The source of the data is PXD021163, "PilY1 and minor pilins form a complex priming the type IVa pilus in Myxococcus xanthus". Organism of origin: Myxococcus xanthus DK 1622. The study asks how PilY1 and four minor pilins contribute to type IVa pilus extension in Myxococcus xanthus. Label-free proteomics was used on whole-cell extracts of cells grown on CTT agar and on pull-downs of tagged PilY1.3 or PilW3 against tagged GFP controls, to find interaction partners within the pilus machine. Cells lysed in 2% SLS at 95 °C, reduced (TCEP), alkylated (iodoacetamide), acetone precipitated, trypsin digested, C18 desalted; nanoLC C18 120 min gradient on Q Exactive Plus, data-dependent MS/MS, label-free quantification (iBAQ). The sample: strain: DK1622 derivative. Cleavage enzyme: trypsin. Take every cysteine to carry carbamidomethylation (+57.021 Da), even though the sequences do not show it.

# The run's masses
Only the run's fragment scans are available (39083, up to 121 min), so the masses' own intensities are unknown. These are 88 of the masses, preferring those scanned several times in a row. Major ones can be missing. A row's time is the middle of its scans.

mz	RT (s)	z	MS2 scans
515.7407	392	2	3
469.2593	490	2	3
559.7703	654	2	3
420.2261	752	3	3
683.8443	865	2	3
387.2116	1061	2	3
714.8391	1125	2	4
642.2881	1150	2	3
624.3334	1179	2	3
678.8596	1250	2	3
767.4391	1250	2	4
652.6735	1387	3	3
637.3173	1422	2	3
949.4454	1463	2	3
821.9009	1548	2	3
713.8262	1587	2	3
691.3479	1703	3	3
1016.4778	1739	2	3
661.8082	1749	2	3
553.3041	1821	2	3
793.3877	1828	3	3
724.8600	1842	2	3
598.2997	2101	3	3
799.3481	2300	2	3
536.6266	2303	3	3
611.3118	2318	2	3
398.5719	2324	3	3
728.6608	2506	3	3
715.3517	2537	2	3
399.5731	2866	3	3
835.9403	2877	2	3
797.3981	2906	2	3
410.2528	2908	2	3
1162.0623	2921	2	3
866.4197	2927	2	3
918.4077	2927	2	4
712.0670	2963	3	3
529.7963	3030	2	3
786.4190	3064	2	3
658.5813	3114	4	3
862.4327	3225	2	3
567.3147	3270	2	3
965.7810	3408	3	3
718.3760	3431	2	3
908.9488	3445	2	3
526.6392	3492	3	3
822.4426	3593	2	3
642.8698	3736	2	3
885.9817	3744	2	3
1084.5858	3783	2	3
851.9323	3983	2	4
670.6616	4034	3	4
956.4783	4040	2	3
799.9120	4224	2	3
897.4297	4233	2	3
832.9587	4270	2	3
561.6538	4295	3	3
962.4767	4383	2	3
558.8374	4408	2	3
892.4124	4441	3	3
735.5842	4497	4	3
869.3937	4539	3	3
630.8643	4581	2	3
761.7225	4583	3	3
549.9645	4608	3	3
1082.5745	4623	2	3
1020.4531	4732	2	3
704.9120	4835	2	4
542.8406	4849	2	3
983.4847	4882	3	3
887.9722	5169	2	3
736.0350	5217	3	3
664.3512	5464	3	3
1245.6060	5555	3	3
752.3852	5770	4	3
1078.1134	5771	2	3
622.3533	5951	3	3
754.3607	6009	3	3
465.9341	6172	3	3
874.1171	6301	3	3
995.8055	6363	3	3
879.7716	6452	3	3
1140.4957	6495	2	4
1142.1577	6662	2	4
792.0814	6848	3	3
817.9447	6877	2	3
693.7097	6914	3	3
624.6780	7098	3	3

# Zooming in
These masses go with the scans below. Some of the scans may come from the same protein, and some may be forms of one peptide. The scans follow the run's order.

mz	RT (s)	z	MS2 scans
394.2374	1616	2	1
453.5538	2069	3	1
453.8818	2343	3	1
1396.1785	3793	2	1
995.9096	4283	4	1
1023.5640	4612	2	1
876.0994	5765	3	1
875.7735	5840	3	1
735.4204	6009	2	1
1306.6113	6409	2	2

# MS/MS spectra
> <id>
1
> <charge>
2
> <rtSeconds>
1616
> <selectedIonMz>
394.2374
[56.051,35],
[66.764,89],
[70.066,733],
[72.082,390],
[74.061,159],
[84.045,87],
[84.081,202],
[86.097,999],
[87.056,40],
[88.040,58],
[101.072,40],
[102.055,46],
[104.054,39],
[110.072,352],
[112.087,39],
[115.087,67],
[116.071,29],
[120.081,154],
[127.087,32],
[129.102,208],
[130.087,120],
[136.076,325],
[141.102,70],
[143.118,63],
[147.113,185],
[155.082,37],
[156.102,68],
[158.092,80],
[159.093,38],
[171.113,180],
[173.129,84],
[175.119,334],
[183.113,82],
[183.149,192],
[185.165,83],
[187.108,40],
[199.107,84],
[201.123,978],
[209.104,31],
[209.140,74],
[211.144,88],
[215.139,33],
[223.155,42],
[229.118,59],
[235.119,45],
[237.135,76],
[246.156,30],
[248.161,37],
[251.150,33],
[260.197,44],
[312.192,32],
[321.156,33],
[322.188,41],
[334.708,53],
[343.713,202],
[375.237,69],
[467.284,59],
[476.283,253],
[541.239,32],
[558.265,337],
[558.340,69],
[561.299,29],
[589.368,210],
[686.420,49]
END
Top candidate: TPLTSLR, 0.65; else TPLTSIR, 0.30
Mass alone cannot separate the I and L versions.
Annotation, assuming the first:
* 86.10 = L/I immonium
* 70.07 = P immonium
* 175.12 = y1
* 476.28 = y4
* 589.37 = y5
* 343.71 = y6^2
* 171.11 = a2
* 74.06 = a1
* 199.11 = b2
* 158.09 = y1-NH3
* 375.24 = y3
* 334.71 = y6-H2O^2
* 686.42 = y6
* 112.09 = R-NH3 immonium
* 312.19 = b3

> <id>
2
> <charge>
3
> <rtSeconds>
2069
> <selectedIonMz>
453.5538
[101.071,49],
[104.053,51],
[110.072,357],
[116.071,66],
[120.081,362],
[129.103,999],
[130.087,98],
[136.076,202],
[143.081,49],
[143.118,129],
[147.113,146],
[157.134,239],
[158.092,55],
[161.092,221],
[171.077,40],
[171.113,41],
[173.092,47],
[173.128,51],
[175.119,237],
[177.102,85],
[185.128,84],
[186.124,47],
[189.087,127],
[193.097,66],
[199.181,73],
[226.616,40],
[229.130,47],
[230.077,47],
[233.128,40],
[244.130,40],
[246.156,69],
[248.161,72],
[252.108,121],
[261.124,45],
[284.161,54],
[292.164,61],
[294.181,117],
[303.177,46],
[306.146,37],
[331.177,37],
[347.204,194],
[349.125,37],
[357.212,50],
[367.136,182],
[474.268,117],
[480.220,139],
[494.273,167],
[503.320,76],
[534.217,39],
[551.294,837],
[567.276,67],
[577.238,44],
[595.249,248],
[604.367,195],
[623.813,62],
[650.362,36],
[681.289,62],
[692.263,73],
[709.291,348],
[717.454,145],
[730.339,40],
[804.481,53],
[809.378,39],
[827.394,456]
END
Top candidate: HNDLDNVGFTAR, 0.99
Annotation:
* 551.29 = y5
* 120.08 = F immonium
* 110.07 = H immonium
* 709.29 = b6
* 595.25 = b5
* 175.12 = y1
* 347.20 = y3
* 367.14 = b3
* 494.27 = y4
* 480.22 = b4
* 252.11 = b2
* 692.26 = b6-NH3
* 246.16 = y2
* 158.09 = y1-NH3
* 173.09 = internal TA
* 229.13 = y2-NH3
* 230.08 = internal ND
* 577.24 = b5-H2O
* 349.13 = b3-H2O
* 306.15 = internal GFT
* 650.36 = y6
Another precursor seems to contribute: TSLTAAITK [z=2] - y1 147.11, b2 189.09, y2 248.16, y5 503.32, y6 604.37, y7 717.45, y8 804.48

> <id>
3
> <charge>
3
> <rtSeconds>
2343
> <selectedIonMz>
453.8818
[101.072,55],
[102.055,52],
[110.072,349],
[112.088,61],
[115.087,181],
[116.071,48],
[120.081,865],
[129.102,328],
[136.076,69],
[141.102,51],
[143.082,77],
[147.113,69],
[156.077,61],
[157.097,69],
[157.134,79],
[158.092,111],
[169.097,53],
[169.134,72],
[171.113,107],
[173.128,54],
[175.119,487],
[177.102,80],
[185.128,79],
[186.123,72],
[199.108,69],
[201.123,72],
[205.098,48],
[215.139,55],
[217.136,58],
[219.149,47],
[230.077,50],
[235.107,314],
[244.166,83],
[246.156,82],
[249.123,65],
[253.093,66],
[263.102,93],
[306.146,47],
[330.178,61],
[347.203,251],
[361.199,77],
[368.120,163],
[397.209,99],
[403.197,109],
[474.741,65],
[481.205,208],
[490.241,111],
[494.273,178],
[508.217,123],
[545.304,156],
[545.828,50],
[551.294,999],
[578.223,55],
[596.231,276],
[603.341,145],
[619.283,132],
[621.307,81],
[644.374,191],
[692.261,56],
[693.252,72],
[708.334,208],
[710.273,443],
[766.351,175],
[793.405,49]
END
Compared with scan 2, the neutral mass is about 0.98 Da heavier. The peaks in common include scan 2's y1, y2, y3, y4 and y5. Moved by the same mass: scan 2's b2 to 253.09, b3 to 368.12, b4 to 481.21, b5 to 596.23, b6 to 710.27.
Top candidate: HN[Deamidated]DLDNVGFTAR, 0.98
Annotation:
* 551.29 = y5
* 120.08 = F immonium
* 175.12 = y1
* 710.27 = b6
* 110.07 = H immonium
* 129.10 = internal VG-CO
* 596.23 = b5
* 347.20 = y3
* 481.21 = b4
* 494.27 = y4
* 368.12 = b3
* 158.09 = y1-NH3
* 246.16 = y2
* 177.10 = internal GF-CO
* 693.25 = b6-NH3
* 157.10 = internal VG
* 253.09 = b2
* 249.12 = internal FT
* 330.18 = y3-NH3
* 112.09 = R-NH3 immonium
* 692.26 = b6-H2O
* 578.22 = b5-H2O
* 230.08 = internal DN
* 205.10 = internal GF
* 306.15 = internal GFT

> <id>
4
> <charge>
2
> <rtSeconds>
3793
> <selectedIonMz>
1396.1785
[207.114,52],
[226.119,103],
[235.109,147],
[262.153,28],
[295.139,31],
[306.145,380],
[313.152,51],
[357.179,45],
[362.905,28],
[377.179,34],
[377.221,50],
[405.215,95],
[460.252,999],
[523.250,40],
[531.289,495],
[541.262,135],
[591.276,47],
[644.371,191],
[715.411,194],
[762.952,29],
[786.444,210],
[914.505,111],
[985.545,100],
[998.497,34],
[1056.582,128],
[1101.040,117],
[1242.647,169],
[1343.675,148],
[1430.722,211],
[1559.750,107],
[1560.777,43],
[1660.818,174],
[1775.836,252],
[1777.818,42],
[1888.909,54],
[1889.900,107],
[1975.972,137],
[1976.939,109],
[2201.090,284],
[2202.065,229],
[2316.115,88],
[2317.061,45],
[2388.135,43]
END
Top candidate: AYAVADPQSLDTESTGEAAQAALAPTSR, 0.99
Annotation:
* 460.25 = y4
* 531.29 = y5
* 306.15 = b3
* 2201.09 = y22
* 1775.84 = y18
* 1430.72 = y15
* 786.44 = y8
* 715.41 = y7
* 644.37 = y6
* 1660.82 = y17
* 1242.65 = y13
* 1343.68 = y14
* 235.11 = b2
* 1975.97 = y20
* 541.26 = internal PQSLD
* 1056.58 = y11
* 1101.04 = y22^2
* 914.51 = y9
* 1559.75 = y16
* 1889.90 = y19 M+1
* 226.12 = internal PQ
* 985.55 = y10
* 405.22 = b4
* 2316.12 = y23
* 1888.91 = y19
* 207.11 = a2
* 313.15 = internal PQS
* 377.22 = a4
* 591.28 = b6
* 357.18 = internal AVAD
* 998.50 = b10-H2O
* 295.14 = internal PQS-H2O
* 262.15 = y2

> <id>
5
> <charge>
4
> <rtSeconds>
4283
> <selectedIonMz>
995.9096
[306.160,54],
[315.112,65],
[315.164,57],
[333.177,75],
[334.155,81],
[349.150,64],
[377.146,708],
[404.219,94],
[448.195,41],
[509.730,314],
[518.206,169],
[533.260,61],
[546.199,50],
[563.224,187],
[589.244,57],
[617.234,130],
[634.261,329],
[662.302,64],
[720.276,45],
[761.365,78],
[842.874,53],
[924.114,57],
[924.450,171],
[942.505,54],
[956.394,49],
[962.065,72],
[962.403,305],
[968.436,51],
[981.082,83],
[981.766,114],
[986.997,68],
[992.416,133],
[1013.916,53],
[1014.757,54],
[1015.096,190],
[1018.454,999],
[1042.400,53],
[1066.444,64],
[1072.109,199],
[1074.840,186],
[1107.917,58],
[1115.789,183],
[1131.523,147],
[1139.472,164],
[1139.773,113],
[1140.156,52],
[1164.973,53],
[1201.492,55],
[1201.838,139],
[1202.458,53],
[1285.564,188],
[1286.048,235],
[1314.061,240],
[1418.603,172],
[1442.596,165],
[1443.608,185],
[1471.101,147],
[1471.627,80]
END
Top candidate: DNFWAMGDTGPCGPCSEIHYHQGDDIPCVEEAEGK via the M+2 peak, 0.99
Annotation:
* 1018.45 = y9
* 377.15 = b3
* 634.26 = b5
* 509.73 = y9^2
* 962.40 = y25^3 M+1
* 1314.06 = y23^2
* 1072.11 = y29^3
* 1015.10 = y27^3 M+1
* 1285.56 = y22^2
* 563.22 = b4
* 1115.79 = y30^3
* 1418.60 = y13
* 1442.60 = y25^2
* 1139.47 = y31^3
* 1131.52 = y10
* 1471.10 = y26^2
* 992.42 = y17^2
* 617.23 = b5-NH3
* 404.22 = y4
* 981.08 = y26^3
* 334.16 = internal FW
* 761.37 = y7
* 333.18 = y3
* 962.07 = y25^3
* 315.11 = internal GPC
* 662.30 = y6
* 349.15 = a3
* 533.26 = y5
* 315.16 = y3-H2O
* 1201.49 = y32^3
* 1014.76 = y27^3
* 306.16 = internal FW-CO
* 546.20 = b4-NH3
* 448.20 = internal NFW

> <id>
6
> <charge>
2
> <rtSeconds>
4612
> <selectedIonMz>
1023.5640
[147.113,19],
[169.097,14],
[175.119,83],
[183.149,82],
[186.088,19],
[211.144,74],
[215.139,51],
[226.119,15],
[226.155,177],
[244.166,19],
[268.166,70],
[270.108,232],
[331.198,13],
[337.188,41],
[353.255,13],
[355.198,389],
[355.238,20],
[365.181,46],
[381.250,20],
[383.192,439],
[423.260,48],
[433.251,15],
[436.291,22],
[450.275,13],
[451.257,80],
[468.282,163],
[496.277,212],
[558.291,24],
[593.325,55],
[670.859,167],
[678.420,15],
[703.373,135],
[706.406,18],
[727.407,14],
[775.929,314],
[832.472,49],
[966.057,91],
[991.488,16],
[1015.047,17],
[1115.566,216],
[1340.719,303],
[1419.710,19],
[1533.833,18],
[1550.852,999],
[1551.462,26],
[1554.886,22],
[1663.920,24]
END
Top candidate: DGPLIPLPKPSIDTGAGLER, 0.90
Annotation:
* 1550.85 = y15
* 383.19 = b4
* 355.20 = a4
* 775.93 = y15^2
* 1340.72 = y13
* 270.11 = b3
* 1115.57 = y11
* 496.28 = b5
* 226.16 = internal PK
* 670.86 = y13^2
* 468.28 = a5
* 703.37 = y7
* 966.06 = y19^2
* 175.12 = y1
* 183.15 = internal PL-CO
* 211.14 = internal PL
* 268.17 = internal GPL
* 593.33 = b6
* 832.47 = y16^2
* 365.18 = b4-H2O
* 558.29 = y11^2
* 1663.92 = y16
* 436.29 = internal PLPK
* 381.25 = internal GPLI
* 186.09 = internal GAG
* 706.41 = b7
* 1533.83 = y15-NH3
* 1015.05 = prec-NH3^2
* 678.42 = a7
* 727.41 = y14^2

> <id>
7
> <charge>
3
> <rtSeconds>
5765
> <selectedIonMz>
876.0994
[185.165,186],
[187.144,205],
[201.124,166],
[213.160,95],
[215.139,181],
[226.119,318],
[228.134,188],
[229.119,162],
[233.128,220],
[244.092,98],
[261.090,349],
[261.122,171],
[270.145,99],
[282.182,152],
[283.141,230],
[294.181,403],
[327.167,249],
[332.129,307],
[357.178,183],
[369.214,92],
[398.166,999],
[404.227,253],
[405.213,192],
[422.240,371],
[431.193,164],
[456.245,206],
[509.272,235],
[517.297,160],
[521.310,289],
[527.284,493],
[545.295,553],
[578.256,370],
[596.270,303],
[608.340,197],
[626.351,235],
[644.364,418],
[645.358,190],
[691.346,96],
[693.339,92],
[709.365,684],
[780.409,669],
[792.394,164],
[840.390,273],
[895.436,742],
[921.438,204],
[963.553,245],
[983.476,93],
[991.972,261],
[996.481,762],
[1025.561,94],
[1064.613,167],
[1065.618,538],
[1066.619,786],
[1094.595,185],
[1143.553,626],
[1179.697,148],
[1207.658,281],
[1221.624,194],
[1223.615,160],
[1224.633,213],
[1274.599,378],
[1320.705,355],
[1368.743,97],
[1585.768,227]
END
Top candidate: VASSSLVPANDPTLMFTN[Deamidated]AGMVQFK, 0.99
Annotation:
* 398.17 = internal PAND
* 996.48 = y9
* 895.44 = y8
* 709.37 = y6
* 780.41 = y7
* 1143.55 = y10
* 545.30 = b6
* 527.28 = b6-H2O
* 644.36 = b7
* 294.18 = y2
* 1274.60 = y11
* 422.24 = y3
* 596.27 = internal PANDPT
* 521.31 = y4
* 991.97 = y18^2
* 404.23 = y3-H2O
* 327.17 = b4-H2O
* 626.35 = b7-H2O
* 283.14 = internal PAN
* 1585.77 = y14
* 187.14 = internal TL-CO
* 405.21 = y3-NH3
* 228.13 = internal VQ
* 185.17 = internal LV-CO
* 215.14 = internal TL
* 201.12 = internal SL
* 517.30 = a6
* 244.09 = internal N[Deamidated]AG
* 691.35 = internal PTLMFT
* 213.16 = internal LV

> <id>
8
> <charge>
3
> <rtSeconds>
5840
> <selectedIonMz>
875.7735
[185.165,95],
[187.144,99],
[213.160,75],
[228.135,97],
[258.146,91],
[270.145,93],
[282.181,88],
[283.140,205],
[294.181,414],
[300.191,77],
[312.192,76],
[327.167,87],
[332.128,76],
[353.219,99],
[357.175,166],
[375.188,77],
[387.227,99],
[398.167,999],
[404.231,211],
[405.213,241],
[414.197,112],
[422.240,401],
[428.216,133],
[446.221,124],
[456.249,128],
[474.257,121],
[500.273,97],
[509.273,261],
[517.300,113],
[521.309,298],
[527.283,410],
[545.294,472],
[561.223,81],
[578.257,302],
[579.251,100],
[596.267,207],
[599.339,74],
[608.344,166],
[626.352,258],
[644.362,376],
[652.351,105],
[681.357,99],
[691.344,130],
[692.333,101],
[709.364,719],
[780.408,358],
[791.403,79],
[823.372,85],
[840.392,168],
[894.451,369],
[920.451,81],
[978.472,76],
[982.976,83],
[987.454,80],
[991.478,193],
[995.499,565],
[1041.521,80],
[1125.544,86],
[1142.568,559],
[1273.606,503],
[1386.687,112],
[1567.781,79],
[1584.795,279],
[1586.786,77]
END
Relative to scan 7, the neutral mass is about 0.98 Da lighter. Shared peaks include scan 7's b6, b7, y2, y3, y4, y6 and y7. Moved by the same mass: that scan's y8 to 894.45, y9 to 995.50, y10 to 1142.57, y11 to 1273.61, y14 to 1584.80.
Top candidate: VASSSLVPANDPTLMFTNAGMVQFK, 0.99
Annotation:
* 398.17 = internal PAND
* 709.36 = y6
* 995.50 = y9
* 1142.57 = y10
* 1273.61 = y11
* 545.29 = b6
* 294.18 = y2
* 527.28 = b6-H2O
* 422.24 = y3
* 644.36 = b7
* 894.45 = y8
* 780.41 = y7
* 521.31 = y4
* 1584.80 = y14
* 626.35 = b7-H2O
* 405.21 = y3-NH3
* 404.23 = y3-H2O
* 596.27 = internal PANDPT
* 283.14 = internal PAN
* 991.48 = y18^2
* 517.30 = a6
* 414.20 = b5-H2O
* 1386.69 = y12
* 652.35 = y5
* 387.23 = internal SSLV
* 228.14 = internal VQ
* 185.17 = internal LV-CO
* 258.15 = b3
* 282.18 = internal SLV-H2O
* 327.17 = b4-H2O
* 1125.54 = y10-NH3
* 1041.52 = b11
* 375.19 = internal SSSL
* 300.19 = internal SLV
* 978.47 = y9-NH3
* 312.19 = internal PTL
* 213.16 = internal LV

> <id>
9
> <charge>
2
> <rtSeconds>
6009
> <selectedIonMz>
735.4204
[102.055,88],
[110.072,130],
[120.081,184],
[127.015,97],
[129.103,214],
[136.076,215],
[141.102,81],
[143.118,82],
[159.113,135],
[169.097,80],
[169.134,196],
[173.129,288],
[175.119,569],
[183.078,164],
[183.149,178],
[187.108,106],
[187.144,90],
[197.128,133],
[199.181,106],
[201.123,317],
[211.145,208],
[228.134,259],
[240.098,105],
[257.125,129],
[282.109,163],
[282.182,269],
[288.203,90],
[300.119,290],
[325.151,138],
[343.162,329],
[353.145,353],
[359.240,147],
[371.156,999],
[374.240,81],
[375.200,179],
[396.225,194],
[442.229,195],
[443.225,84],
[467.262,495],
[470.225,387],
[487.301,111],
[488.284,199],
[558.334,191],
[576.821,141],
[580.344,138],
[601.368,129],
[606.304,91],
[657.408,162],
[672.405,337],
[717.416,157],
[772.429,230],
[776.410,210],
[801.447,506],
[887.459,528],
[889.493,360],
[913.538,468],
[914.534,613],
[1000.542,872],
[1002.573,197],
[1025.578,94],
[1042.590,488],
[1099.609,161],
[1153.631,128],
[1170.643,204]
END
Top candidate: LSVQQLEALLAER, 0.99
Annotation:
* 914.53 = y8
* 175.12 = y1
* 801.45 = y7
* 1042.59 = y9
* 672.41 = y6
* 201.12 = b2
* 173.13 = a2
* 282.18 = b3-H2O
* 1170.64 = y10
* 488.28 = y4
* 442.23 = internal QLEA
* 375.20 = y3
* 576.82 = y10-H2O^2
* 601.37 = y5
* 1153.63 = y10-NH3
* 102.06 = E immonium
* 443.23 = internal SVQQ

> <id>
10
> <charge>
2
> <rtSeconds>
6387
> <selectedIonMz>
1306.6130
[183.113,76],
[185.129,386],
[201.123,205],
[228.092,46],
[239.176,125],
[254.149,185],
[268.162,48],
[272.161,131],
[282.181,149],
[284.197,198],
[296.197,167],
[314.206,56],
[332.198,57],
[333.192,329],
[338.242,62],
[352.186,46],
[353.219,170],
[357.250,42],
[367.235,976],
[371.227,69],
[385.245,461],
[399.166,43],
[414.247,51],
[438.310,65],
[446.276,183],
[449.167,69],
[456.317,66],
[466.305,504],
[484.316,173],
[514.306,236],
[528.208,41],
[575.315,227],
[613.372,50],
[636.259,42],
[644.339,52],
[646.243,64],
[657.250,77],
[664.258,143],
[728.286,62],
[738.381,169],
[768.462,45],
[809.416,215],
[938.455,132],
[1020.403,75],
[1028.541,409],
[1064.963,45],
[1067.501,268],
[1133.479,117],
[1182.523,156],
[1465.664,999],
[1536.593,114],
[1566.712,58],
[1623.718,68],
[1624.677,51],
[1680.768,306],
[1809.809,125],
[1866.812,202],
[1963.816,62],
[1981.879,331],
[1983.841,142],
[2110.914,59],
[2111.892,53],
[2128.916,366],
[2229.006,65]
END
Top candidate: LAVTVFN[Deamidated]GEGGTPWDEEAYELWK, 0.90
Annotation:
* 1465.66 = y11
* 367.24 = b4-H2O
* 466.31 = b5-H2O
* 385.25 = b4
* 185.13 = b2
* 2128.92 = y18
* 1981.88 = y17
* 333.19 = y2
* 1680.77 = y14
* 1067.50 = y8
* 575.32 = y4
* 809.42 = y6
* 201.12 = internal VT
* 1866.81 = y16
* 284.20 = b3
* 254.15 = internal AVT-H2O
* 446.28 = y3
* 484.32 = b5
* 738.38 = y5
* 1182.52 = y9
* 938.46 = y7
* 272.16 = internal AVT
* 1809.81 = y15
* 657.25 = internal PWDEE
* 183.11 = internal VT-H2O
* 449.17 = internal FN[Deamidated]GE
* 371.23 = internal AVTV
* 1623.72 = y13
* 456.32 = a5
* 728.29 = internal PWDEEA
* 1963.82 = y17-H2O
* 2110.91 = y18-H2O
* 1566.71 = y12
* 2111.89 = y18-NH3
* 613.37 = b6-H2O
* 1064.96 = y18^2
* 399.17 = internal PWD
* 357.25 = a4
* 528.21 = internal PWDE

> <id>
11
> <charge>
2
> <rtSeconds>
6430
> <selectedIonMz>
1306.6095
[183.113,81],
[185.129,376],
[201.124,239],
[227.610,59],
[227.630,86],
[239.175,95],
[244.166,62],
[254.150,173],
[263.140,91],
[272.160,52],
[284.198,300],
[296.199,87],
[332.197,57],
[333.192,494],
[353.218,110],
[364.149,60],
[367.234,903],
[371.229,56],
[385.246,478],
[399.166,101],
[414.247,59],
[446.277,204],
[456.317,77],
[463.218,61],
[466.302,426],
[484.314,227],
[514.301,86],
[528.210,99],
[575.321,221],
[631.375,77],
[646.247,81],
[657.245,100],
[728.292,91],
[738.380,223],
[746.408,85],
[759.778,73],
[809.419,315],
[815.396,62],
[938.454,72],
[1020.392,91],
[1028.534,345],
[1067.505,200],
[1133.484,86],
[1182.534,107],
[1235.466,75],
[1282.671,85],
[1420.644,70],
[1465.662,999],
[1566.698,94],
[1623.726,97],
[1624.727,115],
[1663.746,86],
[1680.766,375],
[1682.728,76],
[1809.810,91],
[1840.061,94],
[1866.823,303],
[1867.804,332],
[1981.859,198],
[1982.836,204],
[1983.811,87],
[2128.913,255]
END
Same precursor as scan 10. Shared peaks include that scan's y11, y12, y13, y14, y15, y16, y17 and y18.
Top candidate: LAVTVFN[Deamidated]GEGGTPWDEEAYELWK, 0.90
Annotation:
* 1465.66 = y11
* 367.23 = b4-H2O
* 333.19 = y2
* 385.25 = b4
* 466.30 = b5-H2O
* 185.13 = b2
* 1680.77 = y14
* 809.42 = y6
* 1866.82 = y16
* 284.20 = b3
* 2128.91 = y18
* 201.12 = internal VT
* 484.31 = b5
* 738.38 = y5
* 575.32 = y4
* 446.28 = y3
* 1067.51 = y8
* 1981.86 = y17
* 254.15 = internal AVT-H2O
* 1624.73 = y13 M+1
* 1182.53 = y9
* 399.17 = internal PWD
* 528.21 = internal PWDE
* 1623.73 = y13
* 1566.70 = y12
* 1809.81 = y15
* 728.29 = internal PWDEEA
* 1663.75 = y14-NH3
* 746.41 = b7
* 183.11 = internal VT-H2O
* 631.38 = b6
* 456.32 = a5
* 938.45 = y7
* 463.22 = internal TVFN[Deamidated]
* 364.15 = internal EAY
* 371.23 = internal AVTV
* 272.16 = internal AVT

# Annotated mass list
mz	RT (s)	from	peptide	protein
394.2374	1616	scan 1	TPLTSLR (I or L uncertain)	histidine kinase (Q1DCL6)
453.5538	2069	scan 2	HNDLDNVGFTAR	alaS
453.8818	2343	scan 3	HN[Deamidated]DLDNVGFTAR	alaS
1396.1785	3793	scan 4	AYAVADPQSLDTESTGEAAQAALAPTSR	Lipoprotein (Q1D122)
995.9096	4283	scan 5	DNFWAMGDTGPCGPCSEIHYHQGDDIPCVEEAEGK via the M+2 peak	alaS
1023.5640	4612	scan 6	DGPLIPLPKPSIDTGAGLER	alaS
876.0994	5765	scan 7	VASSSLVPANDPTLMFTN[Deamidated]AGMVQFK	alaS
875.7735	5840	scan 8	VASSSLVPANDPTLMFTNAGMVQFK	alaS
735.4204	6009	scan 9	LSVQQLEALLAER	histidine kinase (Q1DCL6)
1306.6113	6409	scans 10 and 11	LAVTVFN[Deamidated]GEGGTPWDEEAYELWK	alaS

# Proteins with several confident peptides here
- Scans 1 and 9: 2 peptides of histidine kinase (MXAN_1350, Q1DCL6). These scans cover residues 156-168 and 296-302 of its 509 residues.
- Scans 2, 3, 5, 6, 7, 8, 10 and 11: 5 peptides of Alanine--tRNA ligase (alaS, Q1D084). These scans cover residues 26-50, 77-88, 128-150, 166-200 and 229-248 of its 898 residues.